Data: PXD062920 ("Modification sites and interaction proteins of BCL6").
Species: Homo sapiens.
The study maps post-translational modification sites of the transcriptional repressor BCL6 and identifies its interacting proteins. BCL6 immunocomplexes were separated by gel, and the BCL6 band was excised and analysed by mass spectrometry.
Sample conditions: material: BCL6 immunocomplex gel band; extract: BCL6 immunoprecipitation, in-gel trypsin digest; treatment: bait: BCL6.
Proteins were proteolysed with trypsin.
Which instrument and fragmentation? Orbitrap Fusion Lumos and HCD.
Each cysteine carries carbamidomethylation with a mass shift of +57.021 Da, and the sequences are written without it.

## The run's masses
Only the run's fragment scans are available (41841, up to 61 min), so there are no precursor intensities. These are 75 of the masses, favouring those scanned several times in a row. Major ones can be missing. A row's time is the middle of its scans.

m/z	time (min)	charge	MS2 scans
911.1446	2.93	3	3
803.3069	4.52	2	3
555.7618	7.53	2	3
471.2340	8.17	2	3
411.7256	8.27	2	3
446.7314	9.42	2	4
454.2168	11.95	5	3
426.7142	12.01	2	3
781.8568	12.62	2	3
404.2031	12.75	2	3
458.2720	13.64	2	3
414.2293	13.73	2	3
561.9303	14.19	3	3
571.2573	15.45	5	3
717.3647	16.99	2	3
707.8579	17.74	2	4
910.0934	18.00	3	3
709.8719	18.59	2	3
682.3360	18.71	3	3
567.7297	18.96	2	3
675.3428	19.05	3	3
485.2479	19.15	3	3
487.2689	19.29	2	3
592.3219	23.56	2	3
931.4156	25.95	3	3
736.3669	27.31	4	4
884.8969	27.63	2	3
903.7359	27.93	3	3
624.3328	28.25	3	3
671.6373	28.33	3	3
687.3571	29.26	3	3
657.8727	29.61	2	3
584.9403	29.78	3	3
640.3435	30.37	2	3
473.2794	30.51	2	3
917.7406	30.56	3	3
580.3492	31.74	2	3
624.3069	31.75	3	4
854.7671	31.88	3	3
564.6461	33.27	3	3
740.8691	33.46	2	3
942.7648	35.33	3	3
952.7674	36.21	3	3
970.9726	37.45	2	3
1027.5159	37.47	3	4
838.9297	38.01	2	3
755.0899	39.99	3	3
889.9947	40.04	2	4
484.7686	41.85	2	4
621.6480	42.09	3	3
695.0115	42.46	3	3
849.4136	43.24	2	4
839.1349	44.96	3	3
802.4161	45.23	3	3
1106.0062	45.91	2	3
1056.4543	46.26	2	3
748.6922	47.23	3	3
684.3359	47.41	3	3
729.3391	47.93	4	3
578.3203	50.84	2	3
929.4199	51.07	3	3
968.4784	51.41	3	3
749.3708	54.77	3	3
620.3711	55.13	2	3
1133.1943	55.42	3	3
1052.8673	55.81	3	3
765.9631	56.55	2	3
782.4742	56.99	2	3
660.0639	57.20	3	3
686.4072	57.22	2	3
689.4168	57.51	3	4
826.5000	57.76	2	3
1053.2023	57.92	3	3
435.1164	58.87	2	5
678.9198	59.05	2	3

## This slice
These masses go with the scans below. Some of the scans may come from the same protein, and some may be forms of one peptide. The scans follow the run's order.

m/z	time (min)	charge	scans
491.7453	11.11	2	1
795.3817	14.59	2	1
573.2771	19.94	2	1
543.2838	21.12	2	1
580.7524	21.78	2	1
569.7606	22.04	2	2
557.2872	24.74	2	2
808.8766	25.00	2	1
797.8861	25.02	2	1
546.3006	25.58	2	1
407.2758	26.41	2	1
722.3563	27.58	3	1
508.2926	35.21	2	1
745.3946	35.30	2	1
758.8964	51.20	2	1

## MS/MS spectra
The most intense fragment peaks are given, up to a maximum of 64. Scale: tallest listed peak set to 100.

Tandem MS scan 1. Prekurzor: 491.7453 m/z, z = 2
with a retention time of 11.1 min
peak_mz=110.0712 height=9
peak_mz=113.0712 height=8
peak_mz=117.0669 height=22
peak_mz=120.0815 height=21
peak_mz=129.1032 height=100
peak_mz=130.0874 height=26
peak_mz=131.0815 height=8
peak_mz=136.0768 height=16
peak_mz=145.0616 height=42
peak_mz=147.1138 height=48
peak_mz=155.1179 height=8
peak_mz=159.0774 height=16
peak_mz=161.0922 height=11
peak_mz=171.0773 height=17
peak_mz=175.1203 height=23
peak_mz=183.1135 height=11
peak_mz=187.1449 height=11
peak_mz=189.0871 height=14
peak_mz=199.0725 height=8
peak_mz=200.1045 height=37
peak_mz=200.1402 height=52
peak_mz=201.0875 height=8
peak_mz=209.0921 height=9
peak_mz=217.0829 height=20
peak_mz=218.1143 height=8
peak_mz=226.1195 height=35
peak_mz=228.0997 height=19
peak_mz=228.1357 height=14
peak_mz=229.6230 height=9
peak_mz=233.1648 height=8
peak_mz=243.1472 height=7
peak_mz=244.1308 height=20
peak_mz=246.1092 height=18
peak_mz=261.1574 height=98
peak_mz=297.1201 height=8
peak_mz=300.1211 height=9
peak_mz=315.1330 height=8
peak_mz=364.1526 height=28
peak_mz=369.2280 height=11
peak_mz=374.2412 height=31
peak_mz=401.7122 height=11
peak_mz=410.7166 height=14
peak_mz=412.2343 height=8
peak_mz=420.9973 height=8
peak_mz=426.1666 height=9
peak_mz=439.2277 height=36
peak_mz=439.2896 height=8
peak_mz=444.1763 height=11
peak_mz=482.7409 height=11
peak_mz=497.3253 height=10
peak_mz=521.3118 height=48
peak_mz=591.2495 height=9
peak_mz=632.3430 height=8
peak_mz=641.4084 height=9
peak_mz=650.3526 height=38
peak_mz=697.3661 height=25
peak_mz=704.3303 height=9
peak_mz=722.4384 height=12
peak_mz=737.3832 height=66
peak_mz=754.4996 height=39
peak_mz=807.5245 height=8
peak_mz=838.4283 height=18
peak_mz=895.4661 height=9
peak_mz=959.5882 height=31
Peptide call: SGTSEFLNK
Reliability: firm
Close rivals: -
Source protein: Endoplasmin (HSP90B1, P14625)
Marked peaks:
117.07 a2
120.08 F immonium
129.10 y1-H2O
130.09 y1-NH3
131.08 internal GT-CO
145.06 b2
147.11 y1
159.08 internal GT
161.09 internal TS-CO
171.08 internal TS-H2O
189.09 internal TS
199.07 internal SE-H2O
200.14 internal LN-CO
217.08 internal SE
218.11 a3
228.10 b3-H2O
228.14 internal LN
243.15 y2-H2O
244.13 y2-NH3
246.11 b3
261.16 y2
315.13 b4-H2O
364.15 internal SEF
374.24 y3
410.72 y7-H2O^2+
439.23 y8-H2O^2+
444.18 b5-H2O
482.74 precursor-H2O^2+
521.31 y4
591.25 b6-H2O
632.34 y5-H2O
650.35 y5
704.33 b7-H2O
737.38 y6
838.43 y7
895.47 y8

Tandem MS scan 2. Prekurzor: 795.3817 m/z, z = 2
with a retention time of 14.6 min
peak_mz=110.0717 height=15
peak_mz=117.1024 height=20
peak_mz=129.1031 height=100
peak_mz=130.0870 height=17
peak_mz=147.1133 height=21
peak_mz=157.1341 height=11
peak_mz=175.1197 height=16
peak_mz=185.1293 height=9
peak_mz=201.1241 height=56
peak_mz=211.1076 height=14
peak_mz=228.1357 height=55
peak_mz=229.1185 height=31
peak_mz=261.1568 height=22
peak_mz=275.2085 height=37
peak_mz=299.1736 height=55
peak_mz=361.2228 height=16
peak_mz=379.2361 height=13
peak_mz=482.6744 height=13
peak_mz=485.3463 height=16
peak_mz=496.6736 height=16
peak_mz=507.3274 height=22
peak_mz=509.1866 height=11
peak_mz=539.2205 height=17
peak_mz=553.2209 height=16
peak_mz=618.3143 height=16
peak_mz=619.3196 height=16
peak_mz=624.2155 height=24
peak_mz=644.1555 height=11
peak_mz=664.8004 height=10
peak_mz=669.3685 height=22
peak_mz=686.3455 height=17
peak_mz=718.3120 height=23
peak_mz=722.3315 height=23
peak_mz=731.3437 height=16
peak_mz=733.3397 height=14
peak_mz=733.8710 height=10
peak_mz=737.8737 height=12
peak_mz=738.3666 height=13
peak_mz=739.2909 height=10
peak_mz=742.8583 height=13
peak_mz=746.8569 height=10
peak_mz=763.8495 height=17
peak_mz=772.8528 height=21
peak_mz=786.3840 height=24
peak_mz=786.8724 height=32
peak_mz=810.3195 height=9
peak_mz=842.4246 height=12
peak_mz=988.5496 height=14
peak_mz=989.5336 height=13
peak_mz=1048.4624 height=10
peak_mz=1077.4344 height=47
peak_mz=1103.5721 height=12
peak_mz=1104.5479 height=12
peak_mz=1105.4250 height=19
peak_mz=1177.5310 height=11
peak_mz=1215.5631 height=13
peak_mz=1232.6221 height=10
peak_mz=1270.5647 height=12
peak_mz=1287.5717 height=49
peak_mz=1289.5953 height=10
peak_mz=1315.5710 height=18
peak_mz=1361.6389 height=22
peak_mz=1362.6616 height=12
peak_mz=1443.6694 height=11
Peptide call: DLEEDHACIPIKK and a sodium ion in place of a proton (+21.982 Da), position not fixed by the fragments
Reliability: good
Close rivals: -
Source protein: Elongation factor 2 (EEF2, P13639)
Marked peaks:
110.07 H immonium
129.10 y1-H2O
130.09 y1-NH3
147.11 y1
201.12 a2
211.11 b2-H2O
229.12 b2
275.21 y2
485.35 y4
496.67 b8^2+
509.19 internal LEED(+21.98)
553.22 b9^2+
624.22 b5
722.33 b12^2+
737.87 y12^2+
786.38 precursor-H2O^2+
786.87 precursor-NH3^2+
1077.43 a9
1103.57 y9
1105.43 b9
1232.62 y10
1287.57 a11
1315.57 b11
1361.64 y11
1443.67 b12

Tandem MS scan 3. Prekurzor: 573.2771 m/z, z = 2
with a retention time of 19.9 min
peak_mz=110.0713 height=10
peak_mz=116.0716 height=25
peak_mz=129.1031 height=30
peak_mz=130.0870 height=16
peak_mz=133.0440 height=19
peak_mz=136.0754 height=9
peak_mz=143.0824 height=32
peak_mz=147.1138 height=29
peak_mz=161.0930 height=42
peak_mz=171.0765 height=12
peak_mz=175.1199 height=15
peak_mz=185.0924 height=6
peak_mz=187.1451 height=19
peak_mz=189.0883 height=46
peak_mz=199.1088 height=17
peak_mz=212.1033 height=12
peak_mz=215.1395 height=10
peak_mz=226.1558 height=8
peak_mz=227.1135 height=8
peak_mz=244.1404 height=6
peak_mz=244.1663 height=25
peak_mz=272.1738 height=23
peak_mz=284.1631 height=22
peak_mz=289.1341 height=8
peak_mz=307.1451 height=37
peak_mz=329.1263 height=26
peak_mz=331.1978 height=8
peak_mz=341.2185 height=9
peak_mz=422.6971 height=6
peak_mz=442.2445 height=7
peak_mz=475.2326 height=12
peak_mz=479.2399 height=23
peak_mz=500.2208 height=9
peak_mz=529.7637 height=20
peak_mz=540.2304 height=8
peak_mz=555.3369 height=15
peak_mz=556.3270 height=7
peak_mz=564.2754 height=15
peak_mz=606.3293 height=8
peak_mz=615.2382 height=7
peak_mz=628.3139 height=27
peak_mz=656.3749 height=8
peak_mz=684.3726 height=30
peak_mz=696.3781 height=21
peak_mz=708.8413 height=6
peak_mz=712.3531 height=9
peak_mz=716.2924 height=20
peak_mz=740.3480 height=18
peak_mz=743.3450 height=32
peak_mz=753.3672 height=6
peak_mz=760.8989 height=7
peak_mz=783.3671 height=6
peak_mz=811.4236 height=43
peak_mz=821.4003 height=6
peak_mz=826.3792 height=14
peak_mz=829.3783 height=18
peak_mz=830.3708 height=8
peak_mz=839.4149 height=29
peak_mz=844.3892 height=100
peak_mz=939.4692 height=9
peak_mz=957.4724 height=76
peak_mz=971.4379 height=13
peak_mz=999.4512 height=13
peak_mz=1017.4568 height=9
Peptide call: STLTDSLVCK and a sodium ion in place of a proton (+21.982 Da), position not fixed by the fragments
Reliability: good
Close rivals: -
Source protein: Elongation factor 2 (EEF2, P13639)
Marked peaks:
129.10 y1-H2O
130.09 y1-NH3
133.04 C(cam) immonium
147.11 y1
161.09 a2
171.08 b2-H2O
187.15 internal TL-CO
189.09 b2
215.14 internal TL
284.16 b3-H2O
289.13 y2-H2O
307.15 y2
422.70 y7^2+
479.24 y8^2+
529.76 y9^2+
540.23 b5
564.28 precursor-H2O^2+
606.33 y5
712.35 a7
740.35 b7
743.35 y6
811.42 a8
821.40 b8-H2O
826.38 y7-H2O
839.41 b8
844.39 y7
939.47 y8-H2O
957.47 y8
999.45 b9

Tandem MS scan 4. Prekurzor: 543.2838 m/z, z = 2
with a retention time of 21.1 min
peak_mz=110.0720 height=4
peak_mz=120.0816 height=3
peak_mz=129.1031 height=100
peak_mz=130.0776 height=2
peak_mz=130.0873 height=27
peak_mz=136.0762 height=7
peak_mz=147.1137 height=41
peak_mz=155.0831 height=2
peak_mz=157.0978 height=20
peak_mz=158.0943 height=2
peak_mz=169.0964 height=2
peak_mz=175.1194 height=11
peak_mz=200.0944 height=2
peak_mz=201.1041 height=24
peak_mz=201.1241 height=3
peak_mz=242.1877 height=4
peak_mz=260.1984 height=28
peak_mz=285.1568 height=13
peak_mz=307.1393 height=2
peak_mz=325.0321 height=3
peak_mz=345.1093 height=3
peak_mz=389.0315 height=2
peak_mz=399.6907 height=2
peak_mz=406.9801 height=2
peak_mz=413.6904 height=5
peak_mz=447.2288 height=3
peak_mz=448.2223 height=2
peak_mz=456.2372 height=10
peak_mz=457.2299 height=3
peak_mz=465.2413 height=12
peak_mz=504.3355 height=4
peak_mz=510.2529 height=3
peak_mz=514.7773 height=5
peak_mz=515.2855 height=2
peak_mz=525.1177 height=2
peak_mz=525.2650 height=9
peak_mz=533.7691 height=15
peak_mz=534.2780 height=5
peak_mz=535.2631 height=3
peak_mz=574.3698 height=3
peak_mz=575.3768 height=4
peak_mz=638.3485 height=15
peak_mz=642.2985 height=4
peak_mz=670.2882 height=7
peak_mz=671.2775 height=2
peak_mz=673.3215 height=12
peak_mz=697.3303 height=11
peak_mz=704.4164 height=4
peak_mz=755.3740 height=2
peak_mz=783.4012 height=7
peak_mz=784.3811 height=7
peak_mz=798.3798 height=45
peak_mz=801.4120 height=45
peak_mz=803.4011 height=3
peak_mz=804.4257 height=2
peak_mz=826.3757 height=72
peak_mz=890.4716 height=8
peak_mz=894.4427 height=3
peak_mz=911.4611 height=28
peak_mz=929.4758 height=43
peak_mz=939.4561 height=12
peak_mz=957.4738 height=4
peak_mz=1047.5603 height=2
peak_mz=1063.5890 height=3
Peptide call: GVQYLNEIK with a sodium ion in place of a proton (+21.982 Da); the site is not settled
Reliability: good
Close rivals: -
Source protein: Elongation factor 2 (EEF2, P13639)
Marked peaks:
129.10 a2
130.09 y1-NH3
136.08 Y immonium
147.11 y1
157.10 b2
242.19 y2-H2O
260.20 y2
285.16 b3
448.22 b4
456.24 y7-H2O^2+
465.24 y7^2+
514.78 y8^2+
525.27 y4
534.28 precursor-H2O^2+
638.35 y5
783.40 y6-H2O
784.38 y6-NH3
798.38 a7
801.41 y6
826.38 b7
911.46 y7-H2O
929.48 y7
939.46 b8

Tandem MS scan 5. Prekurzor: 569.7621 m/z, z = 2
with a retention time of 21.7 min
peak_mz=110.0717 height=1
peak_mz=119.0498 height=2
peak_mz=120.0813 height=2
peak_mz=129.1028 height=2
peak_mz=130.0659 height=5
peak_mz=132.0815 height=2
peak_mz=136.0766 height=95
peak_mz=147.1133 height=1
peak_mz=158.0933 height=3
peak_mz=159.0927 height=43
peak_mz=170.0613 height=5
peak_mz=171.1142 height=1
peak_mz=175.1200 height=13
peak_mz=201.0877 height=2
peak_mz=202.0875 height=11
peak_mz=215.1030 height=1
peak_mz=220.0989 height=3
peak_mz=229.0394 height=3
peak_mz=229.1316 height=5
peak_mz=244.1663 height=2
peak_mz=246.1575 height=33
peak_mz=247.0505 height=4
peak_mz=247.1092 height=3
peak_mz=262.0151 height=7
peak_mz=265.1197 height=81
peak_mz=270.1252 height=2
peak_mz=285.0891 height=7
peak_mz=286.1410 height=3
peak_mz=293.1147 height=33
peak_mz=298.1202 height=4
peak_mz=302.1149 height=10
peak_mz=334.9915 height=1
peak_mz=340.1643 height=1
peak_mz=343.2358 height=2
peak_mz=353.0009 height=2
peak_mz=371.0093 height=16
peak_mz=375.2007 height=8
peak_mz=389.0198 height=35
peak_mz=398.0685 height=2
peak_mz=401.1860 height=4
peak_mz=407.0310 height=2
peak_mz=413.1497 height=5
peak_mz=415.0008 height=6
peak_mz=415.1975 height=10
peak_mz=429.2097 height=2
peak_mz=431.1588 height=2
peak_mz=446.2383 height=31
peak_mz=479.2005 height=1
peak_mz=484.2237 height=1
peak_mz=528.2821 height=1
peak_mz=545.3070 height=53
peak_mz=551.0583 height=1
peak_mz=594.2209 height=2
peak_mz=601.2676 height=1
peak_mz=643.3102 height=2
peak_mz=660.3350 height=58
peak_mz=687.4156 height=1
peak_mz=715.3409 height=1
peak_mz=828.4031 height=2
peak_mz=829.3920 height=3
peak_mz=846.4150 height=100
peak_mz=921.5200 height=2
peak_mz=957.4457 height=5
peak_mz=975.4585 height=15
Peptide call: YEWDVAEAR
Reliability: firm
Close rivals: -
Source protein: Elongation factor 2 (EEF2, P13639)
Marked peaks:
136.08 Y immonium
158.09 y1-NH3
159.09 W immonium
171.11 internal VA
175.12 y1
201.09 internal AE
215.10 internal DV
229.13 y2-NH3
246.16 y2
265.12 a2
286.14 internal DVA
293.11 b2
302.11 internal WD
375.20 y3
401.19 internal WDV
413.15 internal EWD-H2O
415.20 y7-NH3^2+
429.21 y4-NH3
431.16 internal EWD
446.24 y4
528.28 y5-NH3
545.31 y5
594.22 b4
643.31 y6-NH3
660.34 y6
828.40 y7-H2O
829.39 y7-NH3
846.42 y7
957.45 y8-H2O
975.46 y8

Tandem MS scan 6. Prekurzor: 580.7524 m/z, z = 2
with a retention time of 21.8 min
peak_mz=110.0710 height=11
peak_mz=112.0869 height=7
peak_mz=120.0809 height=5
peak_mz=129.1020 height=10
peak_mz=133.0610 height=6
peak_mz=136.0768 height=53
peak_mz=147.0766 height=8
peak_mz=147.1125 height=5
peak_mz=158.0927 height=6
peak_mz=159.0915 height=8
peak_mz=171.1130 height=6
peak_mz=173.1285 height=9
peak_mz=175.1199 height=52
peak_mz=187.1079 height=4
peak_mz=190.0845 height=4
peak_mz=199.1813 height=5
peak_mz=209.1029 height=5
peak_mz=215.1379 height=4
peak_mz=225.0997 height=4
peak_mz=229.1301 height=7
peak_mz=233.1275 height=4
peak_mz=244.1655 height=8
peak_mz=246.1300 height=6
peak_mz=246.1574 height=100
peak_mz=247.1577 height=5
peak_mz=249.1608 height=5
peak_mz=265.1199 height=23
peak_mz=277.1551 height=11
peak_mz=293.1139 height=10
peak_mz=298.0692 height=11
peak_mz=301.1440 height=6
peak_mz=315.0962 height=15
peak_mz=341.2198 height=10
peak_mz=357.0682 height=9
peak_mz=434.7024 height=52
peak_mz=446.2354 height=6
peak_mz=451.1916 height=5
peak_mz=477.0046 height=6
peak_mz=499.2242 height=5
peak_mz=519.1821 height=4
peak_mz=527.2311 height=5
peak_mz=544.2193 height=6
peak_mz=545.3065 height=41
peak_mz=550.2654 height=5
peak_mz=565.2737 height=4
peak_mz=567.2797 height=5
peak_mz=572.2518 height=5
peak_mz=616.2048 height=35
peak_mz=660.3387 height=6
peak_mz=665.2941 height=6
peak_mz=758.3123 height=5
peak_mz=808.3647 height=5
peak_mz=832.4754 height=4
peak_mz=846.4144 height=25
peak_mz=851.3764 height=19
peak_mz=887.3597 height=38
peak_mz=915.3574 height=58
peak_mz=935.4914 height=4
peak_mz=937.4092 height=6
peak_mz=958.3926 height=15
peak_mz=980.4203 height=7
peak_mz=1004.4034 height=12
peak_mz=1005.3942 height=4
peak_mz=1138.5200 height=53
Against scan 5, this peptide measures about 21.98 Da heavier. Shared peaks include that scan's y1, y2, y4, y5, y6 and y7. Shifted by that mass: that scan's b2 to 315.10, b4 to 616.20.
Peptide call: YEWDVAEAR with a sodium ion in place of a proton (+21.982 Da); the site is not settled
Reliability: good
Close rivals: -
Source protein: Elongation factor 2 (EEF2, P13639)
Marked peaks:
112.09 R-NH3 immonium
136.08 Y immonium
158.09 y1-NH3
159.09 W immonium
171.11 internal VA
175.12 y1
229.13 y2-NH3
246.16 y2
315.10 b2
446.24 y4
499.22 y8^2+
545.31 y5
616.20 b4
660.34 y6
846.41 y7
887.36 a7
915.36 b7
980.42 y8-NH3

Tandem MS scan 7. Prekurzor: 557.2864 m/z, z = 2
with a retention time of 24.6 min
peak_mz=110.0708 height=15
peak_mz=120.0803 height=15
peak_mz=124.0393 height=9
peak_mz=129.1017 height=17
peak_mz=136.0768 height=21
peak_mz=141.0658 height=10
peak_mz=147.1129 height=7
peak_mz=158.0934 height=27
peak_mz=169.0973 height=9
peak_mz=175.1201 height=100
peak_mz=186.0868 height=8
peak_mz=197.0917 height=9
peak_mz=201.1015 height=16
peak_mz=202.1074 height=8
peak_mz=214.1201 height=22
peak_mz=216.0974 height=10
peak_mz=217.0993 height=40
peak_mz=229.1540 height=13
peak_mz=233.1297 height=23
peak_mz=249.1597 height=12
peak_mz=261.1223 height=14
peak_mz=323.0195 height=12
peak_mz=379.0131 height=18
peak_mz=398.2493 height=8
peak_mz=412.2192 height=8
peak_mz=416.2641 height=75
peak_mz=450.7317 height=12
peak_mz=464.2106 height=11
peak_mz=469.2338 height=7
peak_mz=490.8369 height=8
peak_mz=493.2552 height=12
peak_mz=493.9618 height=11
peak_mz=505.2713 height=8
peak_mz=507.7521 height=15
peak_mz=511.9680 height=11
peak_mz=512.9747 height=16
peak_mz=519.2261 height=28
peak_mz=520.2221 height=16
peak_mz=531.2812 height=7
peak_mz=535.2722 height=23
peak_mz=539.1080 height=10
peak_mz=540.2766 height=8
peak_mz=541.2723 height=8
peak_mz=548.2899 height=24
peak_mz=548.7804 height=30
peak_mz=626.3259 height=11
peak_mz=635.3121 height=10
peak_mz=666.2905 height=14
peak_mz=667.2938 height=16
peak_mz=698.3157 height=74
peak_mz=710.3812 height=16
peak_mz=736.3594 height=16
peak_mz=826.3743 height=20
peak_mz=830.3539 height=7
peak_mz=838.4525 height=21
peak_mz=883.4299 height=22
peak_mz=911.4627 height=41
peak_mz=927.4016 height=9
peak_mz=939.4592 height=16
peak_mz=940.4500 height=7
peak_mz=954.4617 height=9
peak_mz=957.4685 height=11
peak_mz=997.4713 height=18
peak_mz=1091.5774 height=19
Peptide call: VNFTVDQIR + a sodium ion in place of a proton (+21.982 Da) (site open)
Reliability: good
Close rivals: -
Source protein: Elongation factor 2 (EEF2, P13639)
Marked peaks:
120.08 F immonium
158.09 y1-NH3
175.12 y1
197.09 b2-NH3
214.12 b2
416.26 y3
450.73 y7^2+
507.75 y8^2+
548.29 precursor-H2O^2+
548.78 precursor-NH3^2+
635.31 y5-NH3
698.32 b6
736.36 y6-NH3
826.37 b7
883.43 y7-NH3
911.46 a8
939.46 b8
997.47 y8-NH3

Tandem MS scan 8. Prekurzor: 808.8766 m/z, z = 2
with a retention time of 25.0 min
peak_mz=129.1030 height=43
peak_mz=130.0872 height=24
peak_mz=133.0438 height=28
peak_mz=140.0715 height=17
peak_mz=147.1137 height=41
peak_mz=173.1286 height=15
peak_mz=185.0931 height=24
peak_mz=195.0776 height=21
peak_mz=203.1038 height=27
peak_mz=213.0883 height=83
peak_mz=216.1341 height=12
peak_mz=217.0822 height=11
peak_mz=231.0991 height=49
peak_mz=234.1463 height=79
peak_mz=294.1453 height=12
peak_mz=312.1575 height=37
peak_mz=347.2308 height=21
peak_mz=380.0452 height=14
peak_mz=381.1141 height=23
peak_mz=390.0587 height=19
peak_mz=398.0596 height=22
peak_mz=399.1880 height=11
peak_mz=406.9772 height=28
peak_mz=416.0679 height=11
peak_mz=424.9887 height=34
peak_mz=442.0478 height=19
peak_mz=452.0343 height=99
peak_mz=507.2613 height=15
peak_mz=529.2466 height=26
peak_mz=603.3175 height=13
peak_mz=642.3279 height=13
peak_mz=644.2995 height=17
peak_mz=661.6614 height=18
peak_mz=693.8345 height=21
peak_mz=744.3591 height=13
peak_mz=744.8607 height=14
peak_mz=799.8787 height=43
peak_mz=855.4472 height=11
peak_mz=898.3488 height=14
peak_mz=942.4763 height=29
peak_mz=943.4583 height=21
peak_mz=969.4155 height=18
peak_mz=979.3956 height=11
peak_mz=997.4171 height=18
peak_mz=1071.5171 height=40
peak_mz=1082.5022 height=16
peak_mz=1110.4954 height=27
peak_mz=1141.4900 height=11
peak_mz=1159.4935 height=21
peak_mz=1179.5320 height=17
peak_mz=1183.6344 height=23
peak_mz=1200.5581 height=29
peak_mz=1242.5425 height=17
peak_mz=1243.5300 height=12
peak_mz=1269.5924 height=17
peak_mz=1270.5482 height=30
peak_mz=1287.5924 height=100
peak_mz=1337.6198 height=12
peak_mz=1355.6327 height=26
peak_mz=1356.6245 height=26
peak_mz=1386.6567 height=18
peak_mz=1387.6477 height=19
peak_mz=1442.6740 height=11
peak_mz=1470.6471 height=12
Peptide call: unidentified

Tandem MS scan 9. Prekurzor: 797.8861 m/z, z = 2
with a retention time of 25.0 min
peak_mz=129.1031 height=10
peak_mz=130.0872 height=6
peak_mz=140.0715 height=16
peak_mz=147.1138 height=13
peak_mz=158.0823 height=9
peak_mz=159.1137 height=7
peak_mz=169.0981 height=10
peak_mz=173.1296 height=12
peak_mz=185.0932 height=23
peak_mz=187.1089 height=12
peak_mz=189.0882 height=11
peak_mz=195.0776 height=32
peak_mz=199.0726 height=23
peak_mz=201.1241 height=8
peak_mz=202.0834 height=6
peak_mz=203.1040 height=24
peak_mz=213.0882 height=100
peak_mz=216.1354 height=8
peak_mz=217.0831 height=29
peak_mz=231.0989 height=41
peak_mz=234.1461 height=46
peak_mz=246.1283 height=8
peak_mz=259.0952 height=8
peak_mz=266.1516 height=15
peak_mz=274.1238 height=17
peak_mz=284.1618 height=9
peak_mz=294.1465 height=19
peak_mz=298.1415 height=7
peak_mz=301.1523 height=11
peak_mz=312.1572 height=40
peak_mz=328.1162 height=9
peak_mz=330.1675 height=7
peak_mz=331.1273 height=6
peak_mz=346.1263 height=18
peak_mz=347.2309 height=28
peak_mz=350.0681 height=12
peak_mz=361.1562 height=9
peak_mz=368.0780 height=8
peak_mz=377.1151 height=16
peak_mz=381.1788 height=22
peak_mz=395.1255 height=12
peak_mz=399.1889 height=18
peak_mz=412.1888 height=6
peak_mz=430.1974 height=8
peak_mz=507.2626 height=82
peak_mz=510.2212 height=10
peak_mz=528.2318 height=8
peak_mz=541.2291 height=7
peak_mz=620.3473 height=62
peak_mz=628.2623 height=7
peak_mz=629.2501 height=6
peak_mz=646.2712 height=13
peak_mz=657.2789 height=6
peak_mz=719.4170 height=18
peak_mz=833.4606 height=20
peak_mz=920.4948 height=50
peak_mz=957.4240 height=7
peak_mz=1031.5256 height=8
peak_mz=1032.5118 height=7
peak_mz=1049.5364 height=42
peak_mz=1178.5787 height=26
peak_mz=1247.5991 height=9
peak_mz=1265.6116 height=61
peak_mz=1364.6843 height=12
Peptide call: ETVSEESNVLCLSK
Reliability: firm
Close rivals: -
Source protein: Elongation factor 2 (EEF2, P13639)
Marked peaks:
129.10 y1-H2O
130.09 y1-NH3
147.11 y1
159.11 internal VS-CO
169.10 internal VS-H2O
173.13 internal TV-CO
187.11 internal VS
189.09 internal SE-CO
199.07 internal SE-H2O
201.12 internal TV
202.08 internal SN
203.10 a2
213.09 b2-H2O
216.14 y2-H2O
217.08 internal SE
231.10 b2
234.15 y2
246.13 internal LC-CO
259.10 internal EE
274.12 internal LC
301.15 internal SNV
312.16 b3-H2O
328.12 internal SEE-H2O
330.17 b3
331.13 internal ESN
346.13 internal SEE
347.23 y3
361.16 internal CLS
399.19 b4-H2O
430.20 internal ESNV
507.26 y4
528.23 b5-H2O
620.35 y5
657.28 b6-H2O
719.42 y6
833.46 y7
920.49 y8
957.42 b9-H2O
1031.53 y9-H2O
1032.51 y9-NH3
1049.54 y9
1178.58 y10
1247.60 y11-H2O
1265.61 y11
1364.68 y12

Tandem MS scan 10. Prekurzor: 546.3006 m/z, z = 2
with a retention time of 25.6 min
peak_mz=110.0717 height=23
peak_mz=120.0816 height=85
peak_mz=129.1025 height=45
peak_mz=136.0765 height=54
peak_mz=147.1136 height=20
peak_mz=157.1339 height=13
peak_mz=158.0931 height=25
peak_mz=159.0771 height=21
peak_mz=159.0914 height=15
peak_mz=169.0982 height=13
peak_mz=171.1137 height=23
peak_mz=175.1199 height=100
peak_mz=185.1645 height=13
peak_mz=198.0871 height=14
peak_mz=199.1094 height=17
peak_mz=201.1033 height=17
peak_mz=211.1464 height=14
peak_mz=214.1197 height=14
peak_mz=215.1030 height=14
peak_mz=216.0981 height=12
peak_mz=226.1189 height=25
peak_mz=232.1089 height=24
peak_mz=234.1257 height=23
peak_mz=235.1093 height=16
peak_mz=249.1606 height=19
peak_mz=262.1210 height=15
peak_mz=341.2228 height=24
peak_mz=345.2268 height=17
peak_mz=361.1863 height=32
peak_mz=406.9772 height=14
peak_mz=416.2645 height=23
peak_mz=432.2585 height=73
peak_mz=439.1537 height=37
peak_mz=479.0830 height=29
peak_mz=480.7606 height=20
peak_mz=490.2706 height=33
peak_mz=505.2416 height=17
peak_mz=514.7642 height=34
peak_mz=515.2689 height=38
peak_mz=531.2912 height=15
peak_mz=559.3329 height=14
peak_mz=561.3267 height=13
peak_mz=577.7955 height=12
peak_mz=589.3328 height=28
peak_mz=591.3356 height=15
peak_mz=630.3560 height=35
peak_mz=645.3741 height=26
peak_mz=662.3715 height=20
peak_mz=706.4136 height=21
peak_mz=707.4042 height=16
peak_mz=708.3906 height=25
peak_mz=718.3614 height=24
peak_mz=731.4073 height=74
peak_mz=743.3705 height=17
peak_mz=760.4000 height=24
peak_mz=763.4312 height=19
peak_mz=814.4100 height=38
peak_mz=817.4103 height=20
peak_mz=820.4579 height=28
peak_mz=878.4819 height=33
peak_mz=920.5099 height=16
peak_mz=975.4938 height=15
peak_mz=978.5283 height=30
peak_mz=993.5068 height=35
Relative to scan 7, this peptide measures about 21.97 Da lighter. Shared peaks include scan 7's b2, y1 and y3.
Peptide call: VNFTVDQIR
Reliability: good
Close rivals: -
Source protein: Elongation factor 2 (EEF2, P13639)
Marked peaks:
120.08 F immonium
158.09 y1-NH3
175.12 y1
214.12 b2
361.19 b3
416.26 y3
531.29 y4
630.36 y5
731.41 y6
878.48 y7
975.49 y8-NH3
Probably mixed in: TPLHAAAFADNVSGLR (3+), giving b2 199.11, y3 345.23, y4 432.26, y6 645.37, y7 760.40

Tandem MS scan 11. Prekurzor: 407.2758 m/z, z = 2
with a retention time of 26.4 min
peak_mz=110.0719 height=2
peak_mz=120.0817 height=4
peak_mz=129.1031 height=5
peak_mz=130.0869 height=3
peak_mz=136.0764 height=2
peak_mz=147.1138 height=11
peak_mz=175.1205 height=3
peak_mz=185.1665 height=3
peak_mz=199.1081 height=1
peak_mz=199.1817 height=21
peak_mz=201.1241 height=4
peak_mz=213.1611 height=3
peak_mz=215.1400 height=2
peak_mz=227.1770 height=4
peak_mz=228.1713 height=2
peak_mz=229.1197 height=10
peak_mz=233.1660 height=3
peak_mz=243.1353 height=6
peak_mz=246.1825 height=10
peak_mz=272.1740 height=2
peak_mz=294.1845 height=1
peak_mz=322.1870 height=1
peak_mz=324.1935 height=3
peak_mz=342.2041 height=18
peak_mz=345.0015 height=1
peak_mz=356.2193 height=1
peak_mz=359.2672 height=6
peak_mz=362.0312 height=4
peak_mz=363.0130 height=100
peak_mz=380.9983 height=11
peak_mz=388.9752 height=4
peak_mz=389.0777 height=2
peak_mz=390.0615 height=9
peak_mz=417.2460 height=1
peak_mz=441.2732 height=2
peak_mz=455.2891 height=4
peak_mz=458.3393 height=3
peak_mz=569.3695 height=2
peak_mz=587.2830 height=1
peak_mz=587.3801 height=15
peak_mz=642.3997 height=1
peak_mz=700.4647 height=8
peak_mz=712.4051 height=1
Peptide call: LLDLLVK
Reliability: firm
Close rivals: -
Source protein: Pre-mRNA-processing-splicing factor 8 (PRPF8, Q6P2Q9) (or a close relative)
Marked peaks:
129.10 y1-H2O
130.09 y1-NH3
147.11 y1
199.18 a2
227.18 b2
228.17 y2-H2O
246.18 y2
324.19 b3-H2O
342.20 b3
359.27 y3
441.27 internal DLLV
455.29 b4
569.37 y5-H2O
587.38 y5
700.46 y6

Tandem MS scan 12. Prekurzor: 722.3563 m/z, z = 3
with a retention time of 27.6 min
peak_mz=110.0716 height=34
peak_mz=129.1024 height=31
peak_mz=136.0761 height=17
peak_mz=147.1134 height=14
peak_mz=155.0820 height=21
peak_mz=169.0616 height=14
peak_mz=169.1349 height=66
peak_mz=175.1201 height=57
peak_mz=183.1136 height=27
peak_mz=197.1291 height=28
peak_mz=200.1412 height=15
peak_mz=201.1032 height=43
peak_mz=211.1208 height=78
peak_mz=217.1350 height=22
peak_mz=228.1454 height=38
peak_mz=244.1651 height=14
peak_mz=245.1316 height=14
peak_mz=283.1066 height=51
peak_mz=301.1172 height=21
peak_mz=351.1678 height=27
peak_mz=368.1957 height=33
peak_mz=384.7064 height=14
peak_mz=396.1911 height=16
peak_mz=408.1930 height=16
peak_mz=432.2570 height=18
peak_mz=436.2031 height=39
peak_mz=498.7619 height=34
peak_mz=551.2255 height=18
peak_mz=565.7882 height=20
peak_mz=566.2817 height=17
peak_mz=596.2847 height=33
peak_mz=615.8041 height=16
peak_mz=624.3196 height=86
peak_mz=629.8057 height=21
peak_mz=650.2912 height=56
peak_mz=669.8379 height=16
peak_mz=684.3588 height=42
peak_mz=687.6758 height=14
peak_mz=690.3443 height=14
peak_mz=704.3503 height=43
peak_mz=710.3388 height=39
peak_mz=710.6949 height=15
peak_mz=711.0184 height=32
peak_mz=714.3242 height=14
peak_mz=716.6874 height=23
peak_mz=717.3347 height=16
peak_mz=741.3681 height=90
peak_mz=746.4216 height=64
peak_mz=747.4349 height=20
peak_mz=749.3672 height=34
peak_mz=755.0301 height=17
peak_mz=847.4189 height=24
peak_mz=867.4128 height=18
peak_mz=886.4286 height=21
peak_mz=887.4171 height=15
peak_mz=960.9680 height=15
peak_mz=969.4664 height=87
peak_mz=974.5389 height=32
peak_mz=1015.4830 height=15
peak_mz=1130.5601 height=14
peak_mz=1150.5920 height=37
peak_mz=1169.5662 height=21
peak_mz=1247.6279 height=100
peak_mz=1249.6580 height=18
Peptide call: ARPFPDGLAEDIDKGEVSAR with a sodium ion in place of a proton (+21.982 Da) (unlocalised)
Reliability: tentative
Close rivals: -
Source protein: Elongation factor 2 (EEF2, P13639), if the peptide is right
Marked peaks:
175.12 y1
211.12 b2-NH3
228.15 b2
432.26 y4
596.28 b11^2+
684.36 b6
704.35 y13-NH3^2+
710.34 b13^2+
716.69 precursor-NH3^3+
741.37 b7
746.42 y7
847.42 y16^2+
867.41 b16^2+
960.97 y18-NH3^2+
969.47 y18^2+
974.54 y9

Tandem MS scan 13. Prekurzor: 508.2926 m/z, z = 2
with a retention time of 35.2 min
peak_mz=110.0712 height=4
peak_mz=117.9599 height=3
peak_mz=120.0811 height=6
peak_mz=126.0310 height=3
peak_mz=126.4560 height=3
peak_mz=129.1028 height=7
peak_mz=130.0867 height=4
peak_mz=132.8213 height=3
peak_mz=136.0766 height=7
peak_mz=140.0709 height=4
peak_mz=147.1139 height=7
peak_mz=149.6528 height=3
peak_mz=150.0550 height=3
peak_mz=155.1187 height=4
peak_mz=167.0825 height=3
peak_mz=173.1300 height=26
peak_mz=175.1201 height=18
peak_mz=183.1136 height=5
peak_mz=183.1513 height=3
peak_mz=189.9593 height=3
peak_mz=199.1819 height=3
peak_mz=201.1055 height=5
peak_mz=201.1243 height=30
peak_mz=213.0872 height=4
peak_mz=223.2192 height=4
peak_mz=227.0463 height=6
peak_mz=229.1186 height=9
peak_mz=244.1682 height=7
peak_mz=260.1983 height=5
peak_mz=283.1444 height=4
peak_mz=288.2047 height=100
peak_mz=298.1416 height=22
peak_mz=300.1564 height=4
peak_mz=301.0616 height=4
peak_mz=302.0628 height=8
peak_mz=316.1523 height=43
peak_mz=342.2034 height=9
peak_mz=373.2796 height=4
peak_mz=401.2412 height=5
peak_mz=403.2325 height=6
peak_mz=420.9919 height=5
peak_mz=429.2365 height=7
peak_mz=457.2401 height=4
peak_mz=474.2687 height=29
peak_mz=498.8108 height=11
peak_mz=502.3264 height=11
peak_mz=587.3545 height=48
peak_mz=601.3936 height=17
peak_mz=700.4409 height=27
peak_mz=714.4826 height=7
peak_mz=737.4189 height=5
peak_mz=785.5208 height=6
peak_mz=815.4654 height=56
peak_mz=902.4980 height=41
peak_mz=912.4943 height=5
Peptide call: LDSIIAEVR
Reliability: firm
Close rivals: -
Source protein: Keratin, type II cytoskeletal 3 (KRT3, P12035) (or a close relative), a common contaminant
Marked peaks:
175.12 y1
201.12 a2
229.12 b2
298.14 b3-H2O
300.16 internal AEV
316.15 b3
401.24 a4
403.23 y3
429.24 b4
457.24 y4-NH3
474.27 y4
587.35 y5
700.44 y6
902.50 y8

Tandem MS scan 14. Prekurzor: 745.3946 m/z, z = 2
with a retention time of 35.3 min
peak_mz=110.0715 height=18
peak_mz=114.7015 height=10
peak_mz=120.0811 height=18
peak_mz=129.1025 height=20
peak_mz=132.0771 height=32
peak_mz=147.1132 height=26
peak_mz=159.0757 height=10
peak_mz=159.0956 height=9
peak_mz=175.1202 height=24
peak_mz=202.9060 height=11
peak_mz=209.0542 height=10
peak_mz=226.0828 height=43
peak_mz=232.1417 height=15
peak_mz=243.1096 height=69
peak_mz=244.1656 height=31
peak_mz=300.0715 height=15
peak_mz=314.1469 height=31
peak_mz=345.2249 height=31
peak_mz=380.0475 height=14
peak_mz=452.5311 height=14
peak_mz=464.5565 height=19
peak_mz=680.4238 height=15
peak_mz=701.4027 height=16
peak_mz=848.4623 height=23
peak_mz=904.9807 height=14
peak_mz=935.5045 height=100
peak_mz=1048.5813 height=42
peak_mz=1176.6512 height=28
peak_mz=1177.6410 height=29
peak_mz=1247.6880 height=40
Peptide call: NQAQISFIQDIGR
Reliability: firm
Close rivals: -
Source protein: Cell cycle checkpoint protein RAD17 (RAD17, O75943)
Marked peaks:
120.08 F immonium
175.12 y1
226.08 b2-NH3
232.14 y2
243.11 b2
314.15 b3
345.22 y3
701.40 y6
848.46 y7
935.50 y8
1048.58 y9
1176.65 y10
1247.69 y11

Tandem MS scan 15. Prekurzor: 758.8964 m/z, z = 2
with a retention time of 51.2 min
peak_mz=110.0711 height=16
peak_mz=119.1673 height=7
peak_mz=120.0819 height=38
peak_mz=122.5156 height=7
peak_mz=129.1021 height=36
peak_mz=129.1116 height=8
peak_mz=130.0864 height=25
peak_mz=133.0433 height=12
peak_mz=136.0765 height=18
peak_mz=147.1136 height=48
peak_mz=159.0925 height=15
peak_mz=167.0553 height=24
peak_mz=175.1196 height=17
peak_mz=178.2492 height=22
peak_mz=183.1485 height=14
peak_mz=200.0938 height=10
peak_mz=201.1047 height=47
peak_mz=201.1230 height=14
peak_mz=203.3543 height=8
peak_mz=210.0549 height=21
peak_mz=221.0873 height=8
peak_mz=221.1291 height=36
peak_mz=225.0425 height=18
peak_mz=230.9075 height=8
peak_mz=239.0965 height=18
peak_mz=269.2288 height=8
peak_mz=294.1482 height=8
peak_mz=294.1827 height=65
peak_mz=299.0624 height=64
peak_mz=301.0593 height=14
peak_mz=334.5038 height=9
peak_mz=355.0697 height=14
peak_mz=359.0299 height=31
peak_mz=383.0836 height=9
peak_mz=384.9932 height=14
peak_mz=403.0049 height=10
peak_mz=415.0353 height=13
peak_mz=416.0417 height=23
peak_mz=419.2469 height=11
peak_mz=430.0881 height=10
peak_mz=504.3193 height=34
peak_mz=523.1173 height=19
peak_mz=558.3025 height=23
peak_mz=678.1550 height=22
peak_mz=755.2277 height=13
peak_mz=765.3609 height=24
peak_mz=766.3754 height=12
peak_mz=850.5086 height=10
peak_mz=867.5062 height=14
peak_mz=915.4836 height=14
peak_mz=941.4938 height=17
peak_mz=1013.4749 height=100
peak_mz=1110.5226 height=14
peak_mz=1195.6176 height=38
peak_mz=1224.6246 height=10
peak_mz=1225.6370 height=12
Peptide call: TFCQLILDPIFK, carrying a sodium ion in place of a proton (+21.982 Da) at an undetermined site
Reliability: speculative
Close rivals: -
Source protein: Elongation factor 2 (EEF2, P13639), if the peptide is right
Marked peaks:
120.08 F immonium
129.10 y1-H2O
130.09 y1-NH3
133.04 C(cam) immonium
147.11 y1
221.13 a2
294.18 y2
504.32 y4
867.51 y7
1013.47 b8
1110.52 b9

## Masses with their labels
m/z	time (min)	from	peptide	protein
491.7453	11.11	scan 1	SGTSEFLNK	HSP90B1
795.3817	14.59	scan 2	DLEEDHACIPIKK + a sodium ion in place of a proton (+21.982 Da) (site open)	EEF2
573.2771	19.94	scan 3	STLTDSLVCK and a sodium ion in place of a proton (+21.982 Da), position not fixed by the fragments	EEF2
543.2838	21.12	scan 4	GVQYLNEIK plus a sodium ion in place of a proton (+21.982 Da), site not determined	EEF2
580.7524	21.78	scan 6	YEWDVAEAR with a sodium ion in place of a proton (+21.982 Da) (unlocalised)	EEF2
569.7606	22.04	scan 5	YEWDVAEAR	EEF2
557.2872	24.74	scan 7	VNFTVDQIR with a sodium ion in place of a proton (+21.982 Da) (unlocalised)	EEF2
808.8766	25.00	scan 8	no label	-
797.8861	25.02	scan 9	ETVSEESNVLCLSK	EEF2
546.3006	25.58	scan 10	VNFTVDQIR	EEF2
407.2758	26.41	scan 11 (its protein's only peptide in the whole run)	LLDLLVK	PRPF8 (or a close relative) (rests on one peptide)
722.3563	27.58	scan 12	ARPFPDGLAEDIDKGEVSAR and a sodium ion in place of a proton (+21.982 Da), position not fixed by the fragments (only a guess)	EEF2, if the peptide is right
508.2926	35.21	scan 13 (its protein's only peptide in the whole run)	LDSIIAEVR	KRT3 (or a close relative), a contaminant (rests on one peptide)
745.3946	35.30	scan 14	NQAQISFIQDIGR	RAD17
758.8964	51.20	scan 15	TFCQLILDPIFK + a sodium ion in place of a proton (+21.982 Da) (site open) (only a guess)	EEF2, if the peptide is right

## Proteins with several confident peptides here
- Scans 2, 3, 4, 5, 6, 7, 9 and 10: 6 peptides of Elongation factor 2 (EEF2, P13639). These scans cover residues 2-10, 33-42, 560-572, 581-594, 639-647 and 668-676 of its 858 residues. Scans 12 and 15 may belong here too.